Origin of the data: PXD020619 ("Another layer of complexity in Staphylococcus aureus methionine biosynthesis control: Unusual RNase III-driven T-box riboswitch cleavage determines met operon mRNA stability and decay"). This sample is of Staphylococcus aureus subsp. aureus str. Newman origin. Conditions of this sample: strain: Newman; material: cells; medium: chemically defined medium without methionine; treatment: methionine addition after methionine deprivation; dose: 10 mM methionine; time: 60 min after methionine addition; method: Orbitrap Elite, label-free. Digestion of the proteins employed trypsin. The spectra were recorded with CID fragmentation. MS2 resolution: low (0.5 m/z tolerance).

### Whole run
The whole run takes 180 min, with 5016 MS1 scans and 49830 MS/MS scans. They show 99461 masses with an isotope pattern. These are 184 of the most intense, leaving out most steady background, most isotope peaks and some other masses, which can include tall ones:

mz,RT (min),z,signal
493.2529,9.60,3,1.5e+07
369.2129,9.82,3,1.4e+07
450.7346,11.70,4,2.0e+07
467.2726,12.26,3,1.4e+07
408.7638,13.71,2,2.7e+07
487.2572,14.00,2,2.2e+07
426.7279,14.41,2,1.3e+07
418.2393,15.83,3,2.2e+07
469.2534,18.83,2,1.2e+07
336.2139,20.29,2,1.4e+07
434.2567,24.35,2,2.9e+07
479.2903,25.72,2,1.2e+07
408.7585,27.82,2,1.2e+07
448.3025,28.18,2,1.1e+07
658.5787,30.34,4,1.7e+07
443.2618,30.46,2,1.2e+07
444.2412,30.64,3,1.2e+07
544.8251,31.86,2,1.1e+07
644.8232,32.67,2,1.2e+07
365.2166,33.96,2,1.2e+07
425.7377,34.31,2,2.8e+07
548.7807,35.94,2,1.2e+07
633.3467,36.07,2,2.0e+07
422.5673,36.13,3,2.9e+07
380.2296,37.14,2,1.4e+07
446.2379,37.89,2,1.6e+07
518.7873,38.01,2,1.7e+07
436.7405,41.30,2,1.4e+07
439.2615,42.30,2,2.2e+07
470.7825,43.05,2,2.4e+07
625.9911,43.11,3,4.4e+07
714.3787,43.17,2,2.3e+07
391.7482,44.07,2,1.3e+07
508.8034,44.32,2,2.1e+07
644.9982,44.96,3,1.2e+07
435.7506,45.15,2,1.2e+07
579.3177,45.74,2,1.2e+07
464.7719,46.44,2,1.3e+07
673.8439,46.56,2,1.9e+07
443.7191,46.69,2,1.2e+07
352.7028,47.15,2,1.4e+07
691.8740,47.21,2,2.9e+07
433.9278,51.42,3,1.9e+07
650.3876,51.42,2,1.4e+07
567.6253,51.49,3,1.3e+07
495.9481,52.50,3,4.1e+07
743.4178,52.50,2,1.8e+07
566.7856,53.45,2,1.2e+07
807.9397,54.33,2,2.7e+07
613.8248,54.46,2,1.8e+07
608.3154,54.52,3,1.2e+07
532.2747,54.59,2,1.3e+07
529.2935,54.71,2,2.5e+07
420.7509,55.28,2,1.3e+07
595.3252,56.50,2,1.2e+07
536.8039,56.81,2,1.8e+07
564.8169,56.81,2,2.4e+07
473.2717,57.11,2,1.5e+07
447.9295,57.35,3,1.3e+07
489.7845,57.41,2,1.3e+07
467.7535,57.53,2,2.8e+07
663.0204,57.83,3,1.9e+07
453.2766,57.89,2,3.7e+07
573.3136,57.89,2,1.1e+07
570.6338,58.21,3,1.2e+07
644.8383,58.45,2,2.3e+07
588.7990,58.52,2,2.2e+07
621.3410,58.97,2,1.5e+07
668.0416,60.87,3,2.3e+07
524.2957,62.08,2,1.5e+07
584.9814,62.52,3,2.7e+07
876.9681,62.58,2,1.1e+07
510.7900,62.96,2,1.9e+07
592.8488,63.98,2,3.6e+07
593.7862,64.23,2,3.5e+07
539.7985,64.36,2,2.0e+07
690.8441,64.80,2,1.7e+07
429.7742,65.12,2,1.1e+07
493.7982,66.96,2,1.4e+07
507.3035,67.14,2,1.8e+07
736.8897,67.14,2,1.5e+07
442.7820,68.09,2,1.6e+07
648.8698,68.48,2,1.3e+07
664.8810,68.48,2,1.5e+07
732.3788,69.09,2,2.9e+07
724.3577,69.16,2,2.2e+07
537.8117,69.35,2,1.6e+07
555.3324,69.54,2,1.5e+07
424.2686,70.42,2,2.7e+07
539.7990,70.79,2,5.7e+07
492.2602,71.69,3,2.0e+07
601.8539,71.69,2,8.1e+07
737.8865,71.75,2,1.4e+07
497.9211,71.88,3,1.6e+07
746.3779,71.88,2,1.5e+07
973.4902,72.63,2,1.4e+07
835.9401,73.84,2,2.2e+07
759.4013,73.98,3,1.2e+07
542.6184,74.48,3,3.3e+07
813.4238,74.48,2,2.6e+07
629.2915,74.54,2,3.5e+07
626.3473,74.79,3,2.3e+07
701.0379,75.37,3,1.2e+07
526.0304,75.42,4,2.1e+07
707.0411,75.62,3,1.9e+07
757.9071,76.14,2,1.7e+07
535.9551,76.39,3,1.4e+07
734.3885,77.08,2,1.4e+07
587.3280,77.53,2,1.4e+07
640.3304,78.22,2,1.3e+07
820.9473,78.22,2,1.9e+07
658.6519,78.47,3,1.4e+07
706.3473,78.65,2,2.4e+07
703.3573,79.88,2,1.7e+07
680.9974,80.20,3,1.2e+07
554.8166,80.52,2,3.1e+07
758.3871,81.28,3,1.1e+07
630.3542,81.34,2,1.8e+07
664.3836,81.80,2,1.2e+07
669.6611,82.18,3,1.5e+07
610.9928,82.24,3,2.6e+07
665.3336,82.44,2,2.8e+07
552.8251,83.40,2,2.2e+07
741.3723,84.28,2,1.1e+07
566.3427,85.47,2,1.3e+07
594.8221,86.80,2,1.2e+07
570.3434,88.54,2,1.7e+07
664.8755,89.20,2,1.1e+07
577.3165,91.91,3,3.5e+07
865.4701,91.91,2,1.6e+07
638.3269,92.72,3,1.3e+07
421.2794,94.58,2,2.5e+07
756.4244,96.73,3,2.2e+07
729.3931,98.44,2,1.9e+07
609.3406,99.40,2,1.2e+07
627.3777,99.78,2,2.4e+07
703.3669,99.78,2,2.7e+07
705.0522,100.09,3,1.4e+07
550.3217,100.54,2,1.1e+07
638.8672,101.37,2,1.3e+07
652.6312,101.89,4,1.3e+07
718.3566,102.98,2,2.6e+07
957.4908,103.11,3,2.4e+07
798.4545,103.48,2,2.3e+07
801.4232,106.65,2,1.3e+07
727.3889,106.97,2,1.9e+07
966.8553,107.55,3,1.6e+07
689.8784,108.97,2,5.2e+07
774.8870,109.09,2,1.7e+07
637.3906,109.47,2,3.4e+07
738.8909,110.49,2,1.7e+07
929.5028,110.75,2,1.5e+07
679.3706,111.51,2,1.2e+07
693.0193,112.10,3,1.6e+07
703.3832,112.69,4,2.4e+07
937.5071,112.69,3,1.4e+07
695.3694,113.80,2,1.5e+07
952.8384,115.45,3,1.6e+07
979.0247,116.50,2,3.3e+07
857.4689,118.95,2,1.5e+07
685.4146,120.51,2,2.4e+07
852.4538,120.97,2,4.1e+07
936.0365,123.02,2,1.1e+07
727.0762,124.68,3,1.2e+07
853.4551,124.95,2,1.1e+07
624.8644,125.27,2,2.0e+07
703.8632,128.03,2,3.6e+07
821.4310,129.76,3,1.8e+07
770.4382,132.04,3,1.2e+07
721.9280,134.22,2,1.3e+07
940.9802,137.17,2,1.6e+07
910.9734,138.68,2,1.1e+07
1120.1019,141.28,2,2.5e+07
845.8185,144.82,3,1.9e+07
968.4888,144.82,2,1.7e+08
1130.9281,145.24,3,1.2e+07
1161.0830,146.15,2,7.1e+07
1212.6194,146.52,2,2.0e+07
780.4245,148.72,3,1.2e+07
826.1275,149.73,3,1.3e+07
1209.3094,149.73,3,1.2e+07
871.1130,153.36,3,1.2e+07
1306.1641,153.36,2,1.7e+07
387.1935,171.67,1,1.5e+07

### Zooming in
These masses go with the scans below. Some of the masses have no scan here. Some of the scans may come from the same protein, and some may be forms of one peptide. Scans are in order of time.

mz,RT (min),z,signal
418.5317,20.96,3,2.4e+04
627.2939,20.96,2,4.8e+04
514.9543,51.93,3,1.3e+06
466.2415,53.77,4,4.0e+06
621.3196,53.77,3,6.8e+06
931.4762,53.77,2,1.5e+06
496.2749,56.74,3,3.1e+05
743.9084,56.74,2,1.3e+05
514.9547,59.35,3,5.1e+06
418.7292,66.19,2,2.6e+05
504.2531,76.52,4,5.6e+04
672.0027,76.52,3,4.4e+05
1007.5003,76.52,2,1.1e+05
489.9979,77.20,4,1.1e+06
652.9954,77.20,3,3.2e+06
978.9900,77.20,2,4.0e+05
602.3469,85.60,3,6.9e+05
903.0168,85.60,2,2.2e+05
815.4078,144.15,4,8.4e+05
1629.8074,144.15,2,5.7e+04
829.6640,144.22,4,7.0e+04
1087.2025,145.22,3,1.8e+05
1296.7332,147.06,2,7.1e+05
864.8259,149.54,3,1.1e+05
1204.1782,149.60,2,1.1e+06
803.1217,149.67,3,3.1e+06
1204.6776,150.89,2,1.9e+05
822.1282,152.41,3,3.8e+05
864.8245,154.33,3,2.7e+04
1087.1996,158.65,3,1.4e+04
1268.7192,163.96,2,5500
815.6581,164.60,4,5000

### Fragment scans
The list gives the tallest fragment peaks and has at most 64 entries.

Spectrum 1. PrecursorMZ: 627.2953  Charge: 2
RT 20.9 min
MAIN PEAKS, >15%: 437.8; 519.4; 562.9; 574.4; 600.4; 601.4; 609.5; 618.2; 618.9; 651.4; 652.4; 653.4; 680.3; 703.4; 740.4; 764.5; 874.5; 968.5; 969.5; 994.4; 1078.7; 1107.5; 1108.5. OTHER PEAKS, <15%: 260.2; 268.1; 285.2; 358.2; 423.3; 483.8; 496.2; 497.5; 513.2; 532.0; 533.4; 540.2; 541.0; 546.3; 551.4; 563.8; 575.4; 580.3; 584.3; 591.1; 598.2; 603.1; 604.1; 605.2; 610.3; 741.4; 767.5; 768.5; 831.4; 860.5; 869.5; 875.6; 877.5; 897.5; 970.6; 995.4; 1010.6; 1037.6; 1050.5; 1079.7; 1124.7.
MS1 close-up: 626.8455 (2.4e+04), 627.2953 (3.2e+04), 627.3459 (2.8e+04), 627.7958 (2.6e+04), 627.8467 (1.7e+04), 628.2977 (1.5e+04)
Rank 1: SEYH[Carbamidomethyl]EQYLK (fairly confident)
Source protein: 5-methyltetrahydropteroyltriglutamate--homocysteine methyltransferase (metE, A6QE38)
Annotated peaks: parent-H2O 2+ at 618.2, y7 2+ at 519.4, b8 at 1107.5, y6 2+ at 437.8, y5 at 680.3, y6 at 874.5, b7 at 994.4, b5 at 703.4, b4 at 574.4, b8 isotope at 1108.5, b6 at 831.4, b7 isotope at 995.4, y4 at 551.4, y3 at 423.3, y7 at 1037.6, b4 isotope at 575.4, a4 at 546.3, y6 isotope at 875.6, y2 at 260.2

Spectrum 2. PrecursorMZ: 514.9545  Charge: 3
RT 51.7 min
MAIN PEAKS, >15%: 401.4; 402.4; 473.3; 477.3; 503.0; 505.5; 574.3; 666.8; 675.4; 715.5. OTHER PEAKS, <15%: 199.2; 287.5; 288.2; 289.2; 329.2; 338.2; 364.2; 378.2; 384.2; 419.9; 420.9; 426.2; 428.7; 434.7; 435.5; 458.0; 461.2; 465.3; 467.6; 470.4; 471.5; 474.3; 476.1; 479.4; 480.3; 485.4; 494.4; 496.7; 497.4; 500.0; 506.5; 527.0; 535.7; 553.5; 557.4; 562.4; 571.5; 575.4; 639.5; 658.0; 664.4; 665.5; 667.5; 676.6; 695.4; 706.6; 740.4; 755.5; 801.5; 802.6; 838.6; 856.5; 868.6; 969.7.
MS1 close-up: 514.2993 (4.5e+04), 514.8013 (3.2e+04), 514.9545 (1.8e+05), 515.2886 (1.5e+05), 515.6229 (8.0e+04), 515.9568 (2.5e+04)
Rank 1: IPTK[Carbamidomethyl]EEITTAINR (leaning)
Source protein: 5-methyltetrahydropteroyltriglutamate--homocysteine methyltransferase (metE, A6QE38), if the peptide is right
Annotated peaks: y12 2+ at 715.5, y3 at 402.4, y5 at 574.3, y4 at 473.3, y6 at 675.4, y11 2+ at 666.8, b8 2+ at 485.4, b7 at 868.6, b10 2+ at 571.5, b6 at 755.5, b4 at 497.4, b7 2+ at 434.7, y3-H2O at 384.2, b9-H2O 2+ at 527.0, y2 at 289.2, y5 isotope at 575.4, y6 isotope at 676.6, b8 at 969.7, b4-NH3 at 480.3, y4 isotope at 474.3, b4-H2O at 479.4

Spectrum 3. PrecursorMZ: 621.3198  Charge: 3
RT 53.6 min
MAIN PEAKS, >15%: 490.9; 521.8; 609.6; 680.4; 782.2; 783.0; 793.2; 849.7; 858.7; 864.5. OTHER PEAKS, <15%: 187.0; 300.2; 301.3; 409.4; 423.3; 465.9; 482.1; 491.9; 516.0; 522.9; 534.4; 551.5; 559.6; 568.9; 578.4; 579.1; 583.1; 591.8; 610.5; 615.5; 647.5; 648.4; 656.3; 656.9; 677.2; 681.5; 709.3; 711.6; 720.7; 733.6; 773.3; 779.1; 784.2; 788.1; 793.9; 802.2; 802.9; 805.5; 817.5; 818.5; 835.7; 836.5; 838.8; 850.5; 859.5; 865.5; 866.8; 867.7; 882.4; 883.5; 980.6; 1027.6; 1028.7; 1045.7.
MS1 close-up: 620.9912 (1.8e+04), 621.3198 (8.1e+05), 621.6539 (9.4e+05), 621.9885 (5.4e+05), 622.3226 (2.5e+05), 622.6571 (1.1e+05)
Against scan 1, this peptide measures about 608.36 Da heavier. Recurring here: scan 1's y3, y4 and y5.
Rank 1: EGLPLRSEYHEQYLK (confident)
Source protein: 5-methyltetrahydropteroyltriglutamate--homocysteine methyltransferase (metE, A6QE38)
Annotated peaks: y12 2+ at 782.2, b13-H2O 2+ at 793.2, y7 2+ at 490.9, y12 3+ at 521.8, b14-H2O 2+ at 849.7, b8-H2O at 864.5, b14 2+ at 858.7, y5 at 680.4, y14 3+ at 578.4, y6 2+ at 409.4, b12-H2O 2+ at 711.6, parent-H2O 3+ at 615.5, b10-H2O 2+ at 583.1, b13 2+ at 802.2, b8-H2O isotope at 865.5, y4-NH3 at 534.4, y6 at 817.5, b9-H2O at 1027.6, b8 at 882.4, y11 2+ at 733.6, y5 isotope at 681.5, b8 isotope at 883.5, b10 2+ at 591.8, y13 2+ at 838.8, b9 at 1045.7, y4 at 551.5, b9-H2O isotope at 1028.7, y6 isotope at 818.5, b2 at 187.0, y3 at 423.3, y7 at 980.6, b3 at 300.2

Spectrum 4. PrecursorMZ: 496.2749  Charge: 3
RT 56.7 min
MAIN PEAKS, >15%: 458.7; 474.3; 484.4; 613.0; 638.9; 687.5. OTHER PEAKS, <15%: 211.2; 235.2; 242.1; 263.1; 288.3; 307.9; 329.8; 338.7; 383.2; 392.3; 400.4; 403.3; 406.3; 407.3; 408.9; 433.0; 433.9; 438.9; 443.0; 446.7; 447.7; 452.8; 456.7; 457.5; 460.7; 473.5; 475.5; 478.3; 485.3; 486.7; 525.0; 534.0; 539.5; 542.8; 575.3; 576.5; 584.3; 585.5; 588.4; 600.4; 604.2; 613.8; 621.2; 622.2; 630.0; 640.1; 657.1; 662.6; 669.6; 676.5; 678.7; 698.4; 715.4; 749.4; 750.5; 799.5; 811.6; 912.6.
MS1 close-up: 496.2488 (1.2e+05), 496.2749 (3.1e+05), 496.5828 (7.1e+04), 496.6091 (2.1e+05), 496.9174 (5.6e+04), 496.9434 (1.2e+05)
Rank 1: IPTKEEITTAIN[Deamidated]R (confident)
Source protein: 5-methyltetrahydropteroyltriglutamate--homocysteine methyltransferase (metE, A6QE38)
Annotated peaks: y12 2+ at 687.5, y12 3+ at 458.7, y11 2+ at 638.9, y4 at 474.3, y5 at 575.3, y3 at 403.3, y6 at 676.5, b7 2+ at 406.3, b7 at 811.6, b8 2+ at 456.7, b8 at 912.6, b6 at 698.4, y10 2+ at 588.4, y5 isotope at 576.5, b2 at 211.2

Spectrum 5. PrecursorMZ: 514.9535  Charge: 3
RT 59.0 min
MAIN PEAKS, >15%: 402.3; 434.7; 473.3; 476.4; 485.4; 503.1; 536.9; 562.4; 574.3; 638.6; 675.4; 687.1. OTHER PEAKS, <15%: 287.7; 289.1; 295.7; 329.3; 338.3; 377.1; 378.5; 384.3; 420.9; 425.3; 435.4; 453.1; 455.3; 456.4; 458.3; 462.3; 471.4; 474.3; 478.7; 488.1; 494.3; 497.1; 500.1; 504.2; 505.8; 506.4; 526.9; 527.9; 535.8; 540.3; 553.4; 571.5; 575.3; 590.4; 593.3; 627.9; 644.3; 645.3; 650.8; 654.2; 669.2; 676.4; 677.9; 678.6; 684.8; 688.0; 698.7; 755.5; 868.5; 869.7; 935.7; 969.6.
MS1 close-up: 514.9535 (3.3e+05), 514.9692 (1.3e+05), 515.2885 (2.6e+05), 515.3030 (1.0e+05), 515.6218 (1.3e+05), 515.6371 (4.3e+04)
Relative to scan 4, the neutral mass is about 56.04 Da heavier. Recurring here: scan 4's y11 2+, y12 2+ and y12 3+. Moved by the same mass, divided by the ion's charge: scan 4's b7 2+ to 434.7.
Rank 1: [Carbamidomethyl]-IPTKEEITTAINR (fairly confident)
Source protein: 5-methyltetrahydropteroyltriglutamate--homocysteine methyltransferase (metE, A6QE38)
Annotated peaks: y12 2+ at 687.1, y5 at 574.3, y3 at 402.3, y6 at 675.4, y4 at 473.3, b8 2+ at 485.4, b10-H2O 2+ at 562.4, y11 2+ at 638.6, b8-H2O 2+ at 476.4, b7 2+ at 434.7, b10 2+ at 571.5, b7 at 868.5, y12 3+ at 458.3, y6 2+ at 338.3, b9 2+ at 535.8, b6 at 755.5, y5 isotope at 575.3, y6 isotope at 676.4, y2 at 289.1, y4 isotope at 474.3, y4-H2O at 455.3, b8 at 969.6, b7 isotope at 869.7, b11 2+ at 627.9

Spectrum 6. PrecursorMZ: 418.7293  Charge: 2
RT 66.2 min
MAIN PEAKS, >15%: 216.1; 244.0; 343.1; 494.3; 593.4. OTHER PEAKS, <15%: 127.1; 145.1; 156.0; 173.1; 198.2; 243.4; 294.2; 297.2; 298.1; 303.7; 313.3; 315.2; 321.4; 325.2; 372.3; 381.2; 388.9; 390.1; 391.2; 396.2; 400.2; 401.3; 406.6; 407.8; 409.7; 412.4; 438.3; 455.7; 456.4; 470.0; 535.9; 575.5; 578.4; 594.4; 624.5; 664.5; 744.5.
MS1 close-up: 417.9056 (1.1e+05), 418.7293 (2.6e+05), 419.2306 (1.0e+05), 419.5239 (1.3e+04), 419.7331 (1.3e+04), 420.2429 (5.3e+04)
Rank 1: [Carbamidomethyl]-DAVLSFK (leaning) / D[Carbamidomethyl]AVLSFK (doubtful)
Positional isomers that this scan does not fully resolve.
Source protein: 5-methyltetrahydropteroyltriglutamate--homocysteine methyltransferase (metE, A6QE38)
Annotated peaks under the best match: y5 at 593.4, y4 at 494.3, b2 at 244.0, a2 at 216.1, b3 at 343.1, y3 at 381.2, parent-H2O 2+ at 409.7, b3-H2O at 325.2, y5 2+ at 297.2, a1 at 145.1, b4 at 456.4, y2 at 294.2, b1 at 173.1, y5 isotope at 594.4, a3 at 315.2

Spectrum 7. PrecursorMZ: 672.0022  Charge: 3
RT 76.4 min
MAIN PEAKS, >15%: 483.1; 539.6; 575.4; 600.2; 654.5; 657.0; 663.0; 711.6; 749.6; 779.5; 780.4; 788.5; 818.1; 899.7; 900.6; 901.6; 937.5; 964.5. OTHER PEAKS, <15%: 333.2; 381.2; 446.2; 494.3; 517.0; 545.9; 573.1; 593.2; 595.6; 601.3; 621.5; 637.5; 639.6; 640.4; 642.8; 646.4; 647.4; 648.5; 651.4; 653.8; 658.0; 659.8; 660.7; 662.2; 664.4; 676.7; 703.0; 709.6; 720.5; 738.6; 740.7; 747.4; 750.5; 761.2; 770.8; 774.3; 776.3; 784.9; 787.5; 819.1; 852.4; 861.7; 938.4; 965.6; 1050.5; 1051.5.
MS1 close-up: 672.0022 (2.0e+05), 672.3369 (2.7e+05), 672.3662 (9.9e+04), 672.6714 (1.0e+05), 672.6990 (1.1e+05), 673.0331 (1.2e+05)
Rank 1: SEYHEQYLK[Carbamidomethyl]DAVLSFK (fairly confident)
Source protein: 5-methyltetrahydropteroyltriglutamate--homocysteine methyltransferase (metE, A6QE38)
Annotated peaks: y14 3+ at 600.2, y13 2+ at 818.1, y14 2+ at 899.7, y7 at 779.5, y12 2+ at 749.6, y5-H2O at 575.4, b11 2+ at 711.6, y8 at 964.5, y7 isotope at 780.4, b7 at 937.5, y8 2+ at 483.1, b12 2+ at 761.2, y6 at 664.4, b8 at 1050.5, b5 at 646.4, y4 at 494.3, y5 at 593.2, b6 at 774.3, b7 isotope at 938.4, y3 at 381.2, y8 isotope at 965.6, b8 isotope at 1051.5

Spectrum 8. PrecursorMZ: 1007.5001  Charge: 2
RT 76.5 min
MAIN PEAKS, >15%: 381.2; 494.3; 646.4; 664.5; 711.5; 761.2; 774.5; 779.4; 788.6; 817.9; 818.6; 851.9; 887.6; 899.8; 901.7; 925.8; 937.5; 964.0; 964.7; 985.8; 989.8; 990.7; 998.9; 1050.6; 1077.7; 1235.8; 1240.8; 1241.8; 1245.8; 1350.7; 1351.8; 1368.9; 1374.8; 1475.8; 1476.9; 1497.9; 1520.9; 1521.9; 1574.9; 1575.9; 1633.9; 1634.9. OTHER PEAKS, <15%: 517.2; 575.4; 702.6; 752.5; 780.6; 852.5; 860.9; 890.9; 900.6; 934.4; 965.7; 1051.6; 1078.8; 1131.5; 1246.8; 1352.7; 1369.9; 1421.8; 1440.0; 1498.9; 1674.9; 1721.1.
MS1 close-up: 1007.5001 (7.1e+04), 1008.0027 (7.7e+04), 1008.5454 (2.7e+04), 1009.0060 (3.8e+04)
The same neutral mass as scan 7, at another charge and at about the same time. Shared peaks include scan 7's b8, b11 2+, y3, y4, y6, y7, y8 and y14 2+.
Rank 1: SEYHEQYLK[Carbamidomethyl]DAVLSFK (fairly confident)
Source protein: 5-methyltetrahydropteroyltriglutamate--homocysteine methyltransferase (metE, A6QE38)
Annotated peaks: y14 2+ at 899.8, y13 2+ or b13 2+ at 817.9, b10 at 1350.7, y12 at 1497.9, y6 at 664.5, b10 isotope at 1351.8, y11 at 1368.9, b12 at 1520.9, y10 at 1240.8, y8 at 964.7, b8 at 1050.6, y9 at 1077.7, y10 isotope at 1241.8, b7 at 937.5, b11 2+ at 711.5, parent-H2O 2+ at 998.9, y7 at 779.4, b6 at 774.5, b13 isotope at 1634.9, b12 isotope at 1521.9, b5 at 646.4, b13 at 1633.9, y3 at 381.2, b9 at 1235.8, y4 at 494.3, y15 2+ at 964.0, b11 at 1421.8, y8 isotope at 965.7, y12 isotope at 1498.9, b8 isotope at 1051.6, y11 isotope at 1369.9, b4 at 517.2, y9 isotope at 1078.8, y7 isotope at 780.6

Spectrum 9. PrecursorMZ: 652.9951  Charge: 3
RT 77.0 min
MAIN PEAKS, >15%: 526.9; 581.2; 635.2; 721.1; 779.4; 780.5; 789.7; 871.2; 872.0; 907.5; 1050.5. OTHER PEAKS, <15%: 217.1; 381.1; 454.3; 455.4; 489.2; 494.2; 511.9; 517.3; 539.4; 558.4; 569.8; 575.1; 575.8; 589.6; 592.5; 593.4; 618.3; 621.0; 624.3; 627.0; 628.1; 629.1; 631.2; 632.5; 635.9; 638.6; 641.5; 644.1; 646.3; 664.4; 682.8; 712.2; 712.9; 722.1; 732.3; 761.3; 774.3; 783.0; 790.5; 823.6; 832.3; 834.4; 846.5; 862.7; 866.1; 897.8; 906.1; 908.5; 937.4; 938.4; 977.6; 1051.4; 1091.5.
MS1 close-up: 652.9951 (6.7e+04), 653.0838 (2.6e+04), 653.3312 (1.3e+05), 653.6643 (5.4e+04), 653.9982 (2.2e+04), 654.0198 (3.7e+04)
Compared with scan 7, the neutral mass is about 57.02 Da lighter. Recurring here: scan 7's b6, b7, b8, y3, y4, y5, y6 and y7. Moved by the same mass, divided by the ion's charge: scan 7's b11 2+ to 682.8, b12 2+ to 732.3, y8 to 907.5, y8 2+ to 454.3, y12 2+ to 721.1.
Rank 1: SEYHEQYLKDAVLSFK (confident)
Source protein: 5-methyltetrahydropteroyltriglutamate--homocysteine methyltransferase (metE, A6QE38)
Annotated peaks: y14 3+ or b9-H2O 2+ at 581.2, y14 2+ at 871.2, y13 2+ at 789.7, y7 at 779.4, y12 2+ at 721.1, b8 at 1050.5, y8 at 907.5, y7 isotope at 780.5, b7 at 937.4, b8 isotope at 1051.4, b6 at 774.3, y6 at 664.4, y5 at 593.4, b7 isotope at 938.4, y4 at 494.2, y8 isotope at 908.5, b2 at 217.1, y8 2+ at 454.3, y3 at 381.1, y10 2+ at 592.5, b11 2+ at 682.8, b5 at 646.3, b12 2+ at 732.3

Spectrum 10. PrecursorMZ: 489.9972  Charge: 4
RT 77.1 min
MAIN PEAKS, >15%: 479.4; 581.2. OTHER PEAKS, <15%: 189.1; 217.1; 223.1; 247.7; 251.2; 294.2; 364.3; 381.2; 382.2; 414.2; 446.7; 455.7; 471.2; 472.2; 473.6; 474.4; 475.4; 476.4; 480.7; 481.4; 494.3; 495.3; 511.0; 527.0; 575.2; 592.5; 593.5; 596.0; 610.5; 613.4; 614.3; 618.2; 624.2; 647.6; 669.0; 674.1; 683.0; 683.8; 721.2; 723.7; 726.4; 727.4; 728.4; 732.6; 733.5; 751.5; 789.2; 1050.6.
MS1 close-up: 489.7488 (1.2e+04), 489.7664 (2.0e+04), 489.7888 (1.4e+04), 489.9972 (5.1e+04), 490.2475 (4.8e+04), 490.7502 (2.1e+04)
Same neutral mass as scan 9, in a different charge state and at about the same time. The peaks in common include that scan's b2, b11 2+, b12 2+, y3, y4, y10 2+ and y12 2+.
Rank 1: SEYHEQYLKDAVLSFK (confident)
Source protein: 5-methyltetrahydropteroyltriglutamate--homocysteine methyltransferase (metE, A6QE38)
Annotated peaks: y14 3+ at 581.2, b11 2+ at 683.0, b12 2+ at 732.6, y3 at 381.2, y14-H2O 3+ or y5-H2O at 575.2, y15 3+ at 624.2, b2 at 217.1, y4 at 494.3, y10 2+ at 592.5, y12 2+ at 721.2, b11 3+ at 455.7, a2 at 189.1, y4-H2O at 476.4, y4 2+ at 247.7, y3 isotope at 382.2, y4 isotope at 495.3

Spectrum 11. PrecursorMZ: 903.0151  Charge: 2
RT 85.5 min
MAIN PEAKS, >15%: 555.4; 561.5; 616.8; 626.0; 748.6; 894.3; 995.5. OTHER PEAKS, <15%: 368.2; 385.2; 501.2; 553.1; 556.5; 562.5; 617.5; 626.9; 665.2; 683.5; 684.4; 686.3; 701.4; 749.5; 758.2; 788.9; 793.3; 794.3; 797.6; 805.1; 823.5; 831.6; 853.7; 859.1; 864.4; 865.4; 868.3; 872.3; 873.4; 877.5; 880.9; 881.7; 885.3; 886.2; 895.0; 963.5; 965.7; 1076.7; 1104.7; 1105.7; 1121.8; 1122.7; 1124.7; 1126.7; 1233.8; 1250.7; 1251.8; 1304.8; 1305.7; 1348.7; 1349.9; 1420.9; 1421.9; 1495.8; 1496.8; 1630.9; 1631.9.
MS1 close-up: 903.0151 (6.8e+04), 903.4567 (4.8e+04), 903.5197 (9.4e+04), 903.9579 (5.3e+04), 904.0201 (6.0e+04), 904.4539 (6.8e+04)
Rank 1: VIQVDEPALREGLPLR (confident)
Source protein: 5-methyltetrahydropteroyltriglutamate--homocysteine methyltransferase (metE, A6QE38)
Annotated peaks: y11 2+ or b11 2+ at 626.0, y10 2+ or b10 2+ at 561.5, parent-H2O 2+ at 894.3, b5 or y5 at 555.4, b10-NH3 or y10-NH3 at 1104.7, b11 or y11 at 1250.7, b13 at 1420.9, y10 at 1121.8, b15 at 1630.9, b15 isotope at 1631.9, y12-NH3 at 1348.7, y15 2+ at 853.7, b13 isotope at 1421.9, y3-NH3 at 368.2, y10 isotope at 1122.7, y3 at 385.2, y12 2+ at 683.5, b9 at 965.7, y7-NH3 at 823.5, y12-NH3 isotope at 1349.9

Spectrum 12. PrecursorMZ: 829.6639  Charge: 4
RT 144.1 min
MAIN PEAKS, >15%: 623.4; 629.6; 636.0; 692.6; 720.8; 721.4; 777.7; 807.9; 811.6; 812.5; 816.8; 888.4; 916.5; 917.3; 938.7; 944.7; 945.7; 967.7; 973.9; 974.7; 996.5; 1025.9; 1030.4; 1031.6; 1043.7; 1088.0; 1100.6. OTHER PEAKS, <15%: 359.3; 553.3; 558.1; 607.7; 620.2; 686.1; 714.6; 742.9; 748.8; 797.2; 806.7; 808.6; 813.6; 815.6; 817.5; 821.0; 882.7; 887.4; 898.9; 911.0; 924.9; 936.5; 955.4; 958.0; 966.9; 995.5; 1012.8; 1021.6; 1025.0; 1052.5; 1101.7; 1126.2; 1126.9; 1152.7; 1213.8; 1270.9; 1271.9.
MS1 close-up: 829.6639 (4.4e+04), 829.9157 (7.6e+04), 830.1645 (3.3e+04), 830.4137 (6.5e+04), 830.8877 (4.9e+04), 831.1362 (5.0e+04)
Rank 1: SHGDLIKDFEDINYDLGIGLGVYDIH[Carbamidomethyl]SPR (leaning)
Source protein: 5-methyltetrahydropteroyltriglutamate--homocysteine methyltransferase (metE, A6QE38), if the peptide is right
Annotated peaks: y27 3+ at 1031.6, y17 2+ at 973.9, y7 at 944.7, y14 2+ at 777.7, y18 2+ at 1030.4, y8 at 1043.7, y12 2+ at 692.6, y19 2+ at 1088.0, b16 2+ at 938.7, b6 at 623.4, y9 at 1100.6, y7 isotope at 945.7, b11 2+ at 629.6, b12 2+ at 686.1, y3 at 359.3, y4 at 553.3, y11 at 1270.9, y10 at 1213.8, y9 isotope at 1101.7, y11 isotope at 1271.9

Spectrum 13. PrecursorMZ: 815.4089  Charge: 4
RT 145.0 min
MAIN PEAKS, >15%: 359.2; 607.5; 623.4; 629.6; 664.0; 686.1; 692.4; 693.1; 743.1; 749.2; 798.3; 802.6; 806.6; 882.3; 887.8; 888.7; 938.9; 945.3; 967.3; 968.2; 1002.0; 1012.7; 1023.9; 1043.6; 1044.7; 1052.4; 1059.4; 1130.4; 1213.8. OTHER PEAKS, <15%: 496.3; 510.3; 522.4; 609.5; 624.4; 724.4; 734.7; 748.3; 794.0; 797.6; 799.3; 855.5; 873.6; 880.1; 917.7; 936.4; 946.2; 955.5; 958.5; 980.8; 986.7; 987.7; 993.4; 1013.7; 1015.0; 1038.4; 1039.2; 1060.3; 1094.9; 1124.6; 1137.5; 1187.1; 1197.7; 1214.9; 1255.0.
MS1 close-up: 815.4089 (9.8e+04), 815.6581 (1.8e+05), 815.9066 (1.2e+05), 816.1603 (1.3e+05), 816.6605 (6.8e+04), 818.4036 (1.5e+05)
Rank 1: SHGDLIKDFEDINYDLGIGLGVYDIHSPR (confident)
Source protein: 5-methyltetrahydropteroyltriglutamate--homocysteine methyltransferase (metE, A6QE38)
Annotated peaks: y17 2+ at 945.3, y16 2+ or y7 at 887.8, b17 2+ at 967.3, y9 at 1043.6, b12 2+ at 686.1, b19 2+ at 1052.4, y14 2+ at 749.2, b15 2+ at 882.3, y11 2+ at 607.5, y13 2+ at 692.4, b18 2+ at 1023.9, y19 2+ at 1059.4, b13 2+ at 743.1, b11 2+ at 629.6, b6 at 623.4, y15 2+ at 806.6, y18 2+ at 1002.0, y9 isotope at 1044.7, b16 2+ at 938.9, y12 2+ at 664.0, y11 at 1213.8, y3 at 359.2, y6 at 724.4, b21 2+ at 1137.5, y11 isotope at 1214.9, y5 at 609.5, y4 at 496.3, b22 2+ at 1187.1, y8 at 986.7, b10-H2O at 1124.6, y9 2+ at 522.4, y22 2+ at 1255.0, b6 isotope at 624.4, y8 isotope at 987.7, b5 at 510.3

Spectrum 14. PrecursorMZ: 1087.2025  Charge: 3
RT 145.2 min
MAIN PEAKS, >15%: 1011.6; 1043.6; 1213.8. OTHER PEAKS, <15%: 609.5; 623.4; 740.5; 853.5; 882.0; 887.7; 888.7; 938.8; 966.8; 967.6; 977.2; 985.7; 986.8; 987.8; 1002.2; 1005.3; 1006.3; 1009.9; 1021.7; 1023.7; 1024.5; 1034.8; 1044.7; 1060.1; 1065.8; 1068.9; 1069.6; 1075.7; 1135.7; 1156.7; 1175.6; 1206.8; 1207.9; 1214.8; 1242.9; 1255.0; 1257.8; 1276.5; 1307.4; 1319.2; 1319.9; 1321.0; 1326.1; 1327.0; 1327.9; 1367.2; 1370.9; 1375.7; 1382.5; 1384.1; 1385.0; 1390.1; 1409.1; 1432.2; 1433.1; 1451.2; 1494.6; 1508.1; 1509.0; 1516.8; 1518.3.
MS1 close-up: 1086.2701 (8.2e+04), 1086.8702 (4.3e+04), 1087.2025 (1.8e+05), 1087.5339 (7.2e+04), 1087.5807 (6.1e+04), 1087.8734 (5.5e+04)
Compared with scan 13, this peptide measures about 0.98 Da heavier. Recurring here: scan 13's b6, y5, y9, y11 and y18 2+.
Rank 1: SHGDLIKDFEDIN[Deamidated]YDLGIGLGVYDIHSPR (tentative)
Source protein: 5-methyltetrahydropteroyltriglutamate--homocysteine methyltransferase (metE, A6QE38), if the peptide is right
Annotated peaks: y9 at 1043.6, y11 at 1213.8, b26 2+ at 1451.2, y13 at 1384.1, b24 2+ at 1326.1, a9 at 985.7, y13 isotope at 1385.0, y11 isotope at 1214.8, y18 2+ at 1002.2, y7 at 887.7, y10 at 1156.7, y5 at 609.5, b6 at 623.4, y9 isotope at 1044.7, b12 at 1370.9, b11 at 1257.8

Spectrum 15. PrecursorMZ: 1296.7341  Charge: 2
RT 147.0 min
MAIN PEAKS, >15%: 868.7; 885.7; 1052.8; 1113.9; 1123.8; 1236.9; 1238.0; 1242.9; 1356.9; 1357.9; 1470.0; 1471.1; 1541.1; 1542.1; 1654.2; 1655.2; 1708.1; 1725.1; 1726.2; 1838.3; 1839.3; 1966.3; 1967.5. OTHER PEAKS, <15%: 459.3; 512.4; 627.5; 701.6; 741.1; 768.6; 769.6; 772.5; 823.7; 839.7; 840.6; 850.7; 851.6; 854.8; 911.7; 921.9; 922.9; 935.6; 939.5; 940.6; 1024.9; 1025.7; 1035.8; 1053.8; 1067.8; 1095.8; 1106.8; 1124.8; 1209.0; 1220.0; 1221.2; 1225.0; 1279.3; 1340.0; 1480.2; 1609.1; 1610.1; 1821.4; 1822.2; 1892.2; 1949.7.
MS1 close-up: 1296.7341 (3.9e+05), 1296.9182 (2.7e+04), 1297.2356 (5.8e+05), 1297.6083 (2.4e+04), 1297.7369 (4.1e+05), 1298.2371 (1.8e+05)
Rank 1: [Carbamidomethyl]-KVVQDQIALAINEEVLALEAAGIK (tentative) / K[Carbamidomethyl]VVQDQIALAINEEVLALEAAGIK (doubtful)
Positional isomers that this scan does not fully resolve.
Source protein: 5-methyltetrahydropteroyltriglutamate--homocysteine methyltransferase (metE, A6QE38), if the peptide is right
Annotated peaks under the best match: y15 at 1541.1, y17 at 1725.1, y14 at 1470.0, y13 at 1356.9, y17 isotope at 1726.2, b11 at 1236.9, y15 isotope at 1542.1, y16 at 1654.2, y14 isotope at 1471.1, b9 at 1052.8, b10 at 1123.8, y16 isotope at 1655.2, y13 isotope at 1357.9, y19 at 1966.3, y18 isotope at 1839.3, b15 at 1708.1, b7 at 868.7, b11 isotope at 1238.0, y18 at 1838.3, y11 at 1113.9, y12 at 1242.9, y9 at 885.7, b9 isotope at 1053.8, y5 at 459.3, a7 at 840.6, b17 at 1892.2, y8 at 772.5, b10 isotope at 1124.8, b5 at 627.5, b8 at 939.5, a9 at 1024.9, b9-NH3 at 1035.8, b14 isotope at 1610.1, b14 at 1609.1, y7 at 701.6, b7-H2O at 850.7, a8 at 911.7, a11 at 1209.0, y12-H2O at 1225.0, b10-NH3 at 1106.8, b13 at 1480.2, b11-NH3 at 1220.0, b11-NH3 isotope at 1221.2, b19 2+ at 1067.8, b4 at 512.4

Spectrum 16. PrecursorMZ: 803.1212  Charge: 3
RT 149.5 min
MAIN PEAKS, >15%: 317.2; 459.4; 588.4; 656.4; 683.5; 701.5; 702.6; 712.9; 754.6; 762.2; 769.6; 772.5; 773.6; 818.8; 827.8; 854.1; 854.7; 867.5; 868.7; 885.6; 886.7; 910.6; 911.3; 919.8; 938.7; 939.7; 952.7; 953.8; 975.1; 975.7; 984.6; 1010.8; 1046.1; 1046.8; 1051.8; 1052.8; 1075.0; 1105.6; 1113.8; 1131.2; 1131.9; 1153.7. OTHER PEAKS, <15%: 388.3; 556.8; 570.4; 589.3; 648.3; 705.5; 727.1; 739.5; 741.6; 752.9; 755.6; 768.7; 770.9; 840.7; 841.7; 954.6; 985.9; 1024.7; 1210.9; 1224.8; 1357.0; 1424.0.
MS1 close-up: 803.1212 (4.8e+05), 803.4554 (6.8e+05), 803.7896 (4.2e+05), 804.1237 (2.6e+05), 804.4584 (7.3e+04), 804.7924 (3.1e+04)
Rank 1: VVQDQIALAINEEVLALEAAGIK (confident)
Source protein: 5-methyltetrahydropteroyltriglutamate--homocysteine methyltransferase (metE, A6QE38)
Annotated peaks: y8 at 772.5, b22 2+ at 1131.2, y7 at 701.5, b8 at 867.5, y6 at 588.4, y9 at 885.6, b16 2+ at 854.1, b20 2+ at 1046.1, b9 at 938.7, b10 at 1051.8, b14 2+ at 762.2, b21 2+ at 1075.0, b6 at 683.5, b19 2+ at 1010.8, b15 2+ at 818.8, y5 at 459.4, y21 2+ at 1105.6, b7 or y8-H2O at 754.6, y10 at 984.6, b8 isotope at 868.7, b9 isotope at 939.7, y3 at 317.2, y9 isotope at 886.7, y7 isotope at 702.6, b10 isotope at 1052.8, y18 2+ at 919.8, y8 isotope at 773.6, y16 2+ at 827.8, y11 at 1113.8, y4 at 388.3, y15 2+ at 770.9, b5 at 570.4, y6 isotope at 589.3, b12 2+ at 648.3, y12-H2O at 1224.8

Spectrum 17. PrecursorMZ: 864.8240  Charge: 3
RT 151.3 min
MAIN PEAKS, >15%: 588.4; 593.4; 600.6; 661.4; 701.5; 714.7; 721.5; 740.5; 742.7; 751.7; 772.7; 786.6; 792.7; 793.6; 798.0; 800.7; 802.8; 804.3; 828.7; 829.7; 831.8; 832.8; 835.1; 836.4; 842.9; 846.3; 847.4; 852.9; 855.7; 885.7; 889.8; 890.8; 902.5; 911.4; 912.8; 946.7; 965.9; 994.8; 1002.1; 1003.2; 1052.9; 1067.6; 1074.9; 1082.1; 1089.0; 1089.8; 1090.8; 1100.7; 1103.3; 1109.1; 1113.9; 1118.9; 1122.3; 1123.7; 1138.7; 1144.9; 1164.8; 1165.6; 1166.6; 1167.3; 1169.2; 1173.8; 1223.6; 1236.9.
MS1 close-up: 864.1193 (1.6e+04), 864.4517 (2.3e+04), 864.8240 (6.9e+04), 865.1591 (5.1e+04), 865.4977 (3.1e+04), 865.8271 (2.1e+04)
Rank 1: [Carbamidomethyl]-KVVQDQIALAINEEVLALEAAGIK (tentative) / K[Carbamidomethyl]VVQDQIALAINEEVLALEAAGIK (doubtful)
Positional isomers that this scan does not fully resolve.
Source protein: 5-methyltetrahydropteroyltriglutamate--homocysteine methyltransferase (metE, A6QE38), if the peptide is right
Annotated peaks under the best match: b23 2+ at 1223.6, b21 2+ at 1138.7, b16 2+ at 911.4, b17 2+ at 946.7, y6 at 588.4, b20 2+ at 1103.3, y8 at 772.7, b19 2+ at 1067.6, y9 at 885.7, b18 2+ at 1003.2, y7 at 701.5, y11 at 1113.9, b22 2+ at 1167.3, b13 2+ at 740.5, b10 at 1123.7, b11 at 1236.9

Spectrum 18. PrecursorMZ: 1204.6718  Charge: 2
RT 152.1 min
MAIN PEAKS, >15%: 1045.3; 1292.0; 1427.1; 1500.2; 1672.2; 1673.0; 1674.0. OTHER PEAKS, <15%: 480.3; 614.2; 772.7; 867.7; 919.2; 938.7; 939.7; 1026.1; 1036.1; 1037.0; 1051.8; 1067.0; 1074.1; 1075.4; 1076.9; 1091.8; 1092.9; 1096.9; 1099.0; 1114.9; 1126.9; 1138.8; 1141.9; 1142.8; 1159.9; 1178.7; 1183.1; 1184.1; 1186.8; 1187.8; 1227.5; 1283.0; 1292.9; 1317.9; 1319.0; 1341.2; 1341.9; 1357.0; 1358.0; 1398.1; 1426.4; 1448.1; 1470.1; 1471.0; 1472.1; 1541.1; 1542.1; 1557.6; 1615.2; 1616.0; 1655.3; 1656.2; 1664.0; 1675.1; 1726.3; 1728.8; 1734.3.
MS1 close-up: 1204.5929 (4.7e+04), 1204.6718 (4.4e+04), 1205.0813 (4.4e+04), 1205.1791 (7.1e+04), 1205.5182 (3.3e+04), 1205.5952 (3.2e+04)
Rank 1: none found

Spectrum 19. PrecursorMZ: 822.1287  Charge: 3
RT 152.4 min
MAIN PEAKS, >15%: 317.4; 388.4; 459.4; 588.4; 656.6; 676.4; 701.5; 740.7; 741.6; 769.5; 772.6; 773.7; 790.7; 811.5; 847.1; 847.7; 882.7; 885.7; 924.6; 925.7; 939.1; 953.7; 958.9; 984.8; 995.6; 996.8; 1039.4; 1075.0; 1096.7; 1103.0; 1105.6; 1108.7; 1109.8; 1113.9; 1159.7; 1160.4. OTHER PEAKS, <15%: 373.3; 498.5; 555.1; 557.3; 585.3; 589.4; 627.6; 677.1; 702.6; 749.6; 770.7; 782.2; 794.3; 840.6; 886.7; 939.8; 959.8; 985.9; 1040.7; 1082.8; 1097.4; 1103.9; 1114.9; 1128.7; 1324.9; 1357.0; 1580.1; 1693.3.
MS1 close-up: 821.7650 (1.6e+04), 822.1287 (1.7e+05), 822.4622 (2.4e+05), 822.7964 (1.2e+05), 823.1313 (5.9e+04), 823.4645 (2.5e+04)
Against scan 16, the neutral mass is about 57.02 Da heavier. The peaks in common include scan 16's y5, y6, y7, y8, y9, y10, y11 and y21 2+. Moved by the same mass, divided by the ion's charge: that scan's b8 to 924.6, b9 to 995.6, b10 to 1108.7, b12 2+ to 676.4, b14 2+ to 790.7.
Rank 1: [Carbamidomethyl]-VVQDQIALAINEEVLALEAAGIK (tentative) / VVQD[Carbamidomethyl]QIALAINEEVLALEAAGIK (doubtful)
Positional isomers that this scan does not fully resolve.
Source protein: 5-methyltetrahydropteroyltriglutamate--homocysteine methyltransferase (metE, A6QE38), if the peptide is right
Annotated peaks under the best match: y8 at 772.6, b8 at 924.6, y7 at 701.5, b9 at 995.6, y6 at 588.4, y9 at 885.7, b16 2+ at 882.7, b6 or b13 2+ at 740.7, b10 at 1108.7, y21 2+ at 1105.6, b20 2+ at 1075.0, b7 at 811.5, b14 2+ at 790.7, b19 2+ at 1039.4, b21 2+ at 1103.0, b22 2+ at 1159.7, b15 2+ at 847.1, y10 at 984.8, b9 isotope at 996.8, b17 2+ at 939.1, b8 isotope at 925.7, y11 at 1113.9, y3 at 317.4, b10 isotope at 1109.8, y8 isotope at 773.7, b12 2+ at 676.4, y5 at 459.4, y4 at 388.4, b10 2+ at 555.1, y9 isotope at 886.7, y11 2+ at 557.3, y7 isotope at 702.6, y13 at 1357.0, b9 2+ at 498.5, y10 isotope at 985.9, b14 at 1580.1, y11 isotope at 1114.9, y6 isotope at 589.4

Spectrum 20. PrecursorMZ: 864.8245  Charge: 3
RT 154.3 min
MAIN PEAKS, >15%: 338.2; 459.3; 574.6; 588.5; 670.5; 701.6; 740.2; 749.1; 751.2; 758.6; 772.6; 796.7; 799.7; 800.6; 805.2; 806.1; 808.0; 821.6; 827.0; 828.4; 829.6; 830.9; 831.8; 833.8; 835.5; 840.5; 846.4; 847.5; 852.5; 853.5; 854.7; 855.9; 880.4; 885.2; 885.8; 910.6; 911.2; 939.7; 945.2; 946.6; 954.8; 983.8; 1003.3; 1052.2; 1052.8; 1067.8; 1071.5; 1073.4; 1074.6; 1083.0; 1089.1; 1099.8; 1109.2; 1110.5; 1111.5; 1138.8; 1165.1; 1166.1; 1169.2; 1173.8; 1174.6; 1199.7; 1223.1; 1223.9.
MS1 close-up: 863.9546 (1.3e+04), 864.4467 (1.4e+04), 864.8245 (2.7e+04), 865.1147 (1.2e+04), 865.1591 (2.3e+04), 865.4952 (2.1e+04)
Rank 1: [Carbamidomethyl]-KVVQDQIALAINEEVLALEAAGIK (tentative) / K[Carbamidomethyl]VVQDQIALAINEEVLALEAAGIK (doubtful) / KVVQD[Carbamidomethyl]QIALAINEEVLALEAAGIK (doubtful)
Positional isomers that this scan does not fully resolve.
Source protein: 5-methyltetrahydropteroyltriglutamate--homocysteine methyltransferase (metE, A6QE38), if the peptide is right
Annotated peaks under the best match: y7 at 701.6, y8 at 772.6, b23 2+ at 1223.9, b17 2+ at 946.6, b9 at 1052.8, b19 2+ at 1067.8, b21 2+ at 1138.8, y9 at 885.8, y19 2+ at 983.8, b14 2+ at 805.2, y6 at 588.5, b18 2+ at 1003.3, b8 at 939.7, y5 at 459.3

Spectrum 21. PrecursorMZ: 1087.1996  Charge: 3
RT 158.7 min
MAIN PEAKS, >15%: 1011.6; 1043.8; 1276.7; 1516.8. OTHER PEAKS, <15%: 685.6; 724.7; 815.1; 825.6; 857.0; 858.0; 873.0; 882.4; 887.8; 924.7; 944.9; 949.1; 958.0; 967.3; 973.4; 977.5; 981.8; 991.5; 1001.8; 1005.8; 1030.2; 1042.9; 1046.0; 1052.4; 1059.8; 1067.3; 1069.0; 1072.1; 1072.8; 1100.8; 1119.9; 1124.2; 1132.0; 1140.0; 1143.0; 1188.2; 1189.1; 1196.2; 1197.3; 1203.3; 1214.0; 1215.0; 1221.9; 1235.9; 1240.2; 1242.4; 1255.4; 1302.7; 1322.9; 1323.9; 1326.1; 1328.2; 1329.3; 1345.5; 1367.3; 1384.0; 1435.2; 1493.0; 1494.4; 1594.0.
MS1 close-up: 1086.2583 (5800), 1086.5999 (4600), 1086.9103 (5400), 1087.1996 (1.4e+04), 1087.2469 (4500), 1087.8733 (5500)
Compared with scan 13, this peptide measures about 0.97 Da heavier. Shared peaks include that scan's b15 2+, b17 2+, y18 2+ and y19 2+.
Rank 1: SHGDLIKDFEDIN[Deamidated]YDLGIGLGVYDIHSPR (leaning)
Source protein: 5-methyltetrahydropteroyltriglutamate--homocysteine methyltransferase (metE, A6QE38), if the peptide is right
Annotated peaks: y18 2+ at 1001.8, b17 2+ at 967.3, y19 2+ at 1059.8, y20 2+ at 1124.2, b15 2+ at 882.4, b24 2+ at 1326.1

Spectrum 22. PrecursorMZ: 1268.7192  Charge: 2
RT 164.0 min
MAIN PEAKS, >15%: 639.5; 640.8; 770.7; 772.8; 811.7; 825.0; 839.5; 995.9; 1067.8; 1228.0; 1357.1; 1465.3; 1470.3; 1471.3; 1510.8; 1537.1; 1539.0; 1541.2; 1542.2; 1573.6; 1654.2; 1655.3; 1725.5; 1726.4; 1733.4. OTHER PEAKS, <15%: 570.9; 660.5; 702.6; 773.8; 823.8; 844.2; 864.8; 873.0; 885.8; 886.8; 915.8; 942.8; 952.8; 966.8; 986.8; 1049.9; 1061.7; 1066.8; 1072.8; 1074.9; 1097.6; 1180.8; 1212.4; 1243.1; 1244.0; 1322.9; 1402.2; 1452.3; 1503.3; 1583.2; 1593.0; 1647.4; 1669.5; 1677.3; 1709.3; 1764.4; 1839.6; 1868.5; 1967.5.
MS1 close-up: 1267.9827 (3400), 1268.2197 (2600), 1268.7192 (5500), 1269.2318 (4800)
Rank 1: unidentified

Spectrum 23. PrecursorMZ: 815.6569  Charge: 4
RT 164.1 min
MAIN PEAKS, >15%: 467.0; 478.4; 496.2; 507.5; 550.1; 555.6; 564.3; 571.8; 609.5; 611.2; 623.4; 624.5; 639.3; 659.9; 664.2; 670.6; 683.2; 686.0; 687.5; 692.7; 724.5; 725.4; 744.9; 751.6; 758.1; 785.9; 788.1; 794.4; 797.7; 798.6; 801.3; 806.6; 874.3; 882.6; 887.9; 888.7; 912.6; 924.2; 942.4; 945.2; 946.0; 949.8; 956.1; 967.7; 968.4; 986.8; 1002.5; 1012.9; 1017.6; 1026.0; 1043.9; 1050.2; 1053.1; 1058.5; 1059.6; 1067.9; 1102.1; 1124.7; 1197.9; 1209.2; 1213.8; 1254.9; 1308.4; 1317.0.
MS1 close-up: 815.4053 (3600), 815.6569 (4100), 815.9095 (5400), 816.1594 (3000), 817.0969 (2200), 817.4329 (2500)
Against scan 13, the neutral mass is about 0.99 Da heavier. The peaks in common include that scan's y6, y8, y9, y11, y12 2+, y13 2+, y15 2+ and y19 2+.
Rank 1: SHGDLIKDFEDIN[Deamidated]YDLGIGLGVYDIHSPR (tentative) / SHGDLIKDFEDINYDLGIGLGVYDIHSPR at M+1 (doubtful)
Deamidation and a 13C precursor both add about 1 Da.
Source protein: 5-methyltetrahydropteroyltriglutamate--homocysteine methyltransferase (metE, A6QE38)
Annotated peaks under the best match: y27 3+ at 1012.9, y7 at 887.9, b17 2+ at 967.7, y7 isotope at 888.7, y9 at 1043.9, b12 2+ at 686.0, y18 2+ at 1002.5, y11 at 1213.8, y19 2+ at 1059.6, y13 2+ at 692.7, y21 2+ at 1197.9, y15 2+ at 806.6, y8 at 986.8, b6 at 623.4, b15 2+ at 882.6, y5 at 609.5, y12 2+ at 664.2, b7 at 751.6, y6 at 724.5, b9 2+ at 507.5

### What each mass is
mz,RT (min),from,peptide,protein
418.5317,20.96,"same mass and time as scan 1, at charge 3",SEYH[Carbamidomethyl]EQYLK,metE
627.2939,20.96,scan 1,SEYH[Carbamidomethyl]EQYLK,metE
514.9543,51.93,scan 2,IPTK[Carbamidomethyl]EEITTAINR (uncertain),"metE, if the peptide is right"
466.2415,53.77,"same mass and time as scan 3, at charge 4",EGLPLRSEYHEQYLK,metE
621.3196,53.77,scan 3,EGLPLRSEYHEQYLK,metE
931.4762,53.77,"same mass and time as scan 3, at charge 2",EGLPLRSEYHEQYLK,metE
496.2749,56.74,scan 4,IPTKEEITTAIN[Deamidated]R,metE
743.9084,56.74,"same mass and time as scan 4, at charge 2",IPTKEEITTAIN[Deamidated]R,metE
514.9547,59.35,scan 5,[Carbamidomethyl]-IPTKEEITTAINR,metE
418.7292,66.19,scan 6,[Carbamidomethyl]-DAVLSFK (site uncertain),metE
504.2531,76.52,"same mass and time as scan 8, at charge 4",SEYHEQYLK[Carbamidomethyl]DAVLSFK,metE
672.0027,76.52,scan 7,SEYHEQYLK[Carbamidomethyl]DAVLSFK,metE
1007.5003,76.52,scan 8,SEYHEQYLK[Carbamidomethyl]DAVLSFK,metE
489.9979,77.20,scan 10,SEYHEQYLKDAVLSFK,metE
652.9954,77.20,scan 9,SEYHEQYLKDAVLSFK,metE
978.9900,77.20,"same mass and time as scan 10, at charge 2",SEYHEQYLKDAVLSFK,metE
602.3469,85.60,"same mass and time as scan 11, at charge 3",VIQVDEPALREGLPLR,metE
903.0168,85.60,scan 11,VIQVDEPALREGLPLR,metE
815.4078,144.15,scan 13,SHGDLIKDFEDINYDLGIGLGVYDIHSPR,metE
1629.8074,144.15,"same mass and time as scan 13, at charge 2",SHGDLIKDFEDINYDLGIGLGVYDIHSPR,metE
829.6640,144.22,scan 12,SHGDLIKDFEDINYDLGIGLGVYDIH[Carbamidomethyl]SPR (uncertain),"metE, if the peptide is right"
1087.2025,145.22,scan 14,SHGDLIKDFEDIN[Deamidated]YDLGIGLGVYDIHSPR (uncertain),"metE, if the peptide is right"
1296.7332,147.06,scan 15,[Carbamidomethyl]-KVVQDQIALAINEEVLALEAAGIK (uncertain),"metE, if the peptide is right"
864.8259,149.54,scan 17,[Carbamidomethyl]-KVVQDQIALAINEEVLALEAAGIK (only a guess),"metE, if the peptide is right"
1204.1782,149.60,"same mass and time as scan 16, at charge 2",VVQDQIALAINEEVLALEAAGIK,metE
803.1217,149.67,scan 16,VVQDQIALAINEEVLALEAAGIK,metE
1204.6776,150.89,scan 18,not assigned,-
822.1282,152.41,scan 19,[Carbamidomethyl]-VVQDQIALAINEEVLALEAAGIK (uncertain),"metE, if the peptide is right"
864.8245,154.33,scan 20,[Carbamidomethyl]-KVVQDQIALAINEEVLALEAAGIK (only a guess),"metE, if the peptide is right"
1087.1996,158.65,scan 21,SHGDLIKDFEDIN[Deamidated]YDLGIGLGVYDIHSPR (uncertain),"metE, if the peptide is right"
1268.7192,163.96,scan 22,not assigned,-
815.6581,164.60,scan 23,SHGDLIKDFEDIN[Deamidated]YDLGIGLGVYDIHSPR (uncertain),metE

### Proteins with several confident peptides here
- Scans 1, 3, 4, 5, 6, 7, 8, 9, 10, 11, 13, 16 and 23: 8 peptides of 5-methyltetrahydropteroyltriglutamate--homocysteine methyltransferase (metE, A6QE38). These scans cover residues 561-615 and 658-699 of its 742 residues. Scans 2, 12, 14, 15, 17, 19, 20 and 21 may belong here too.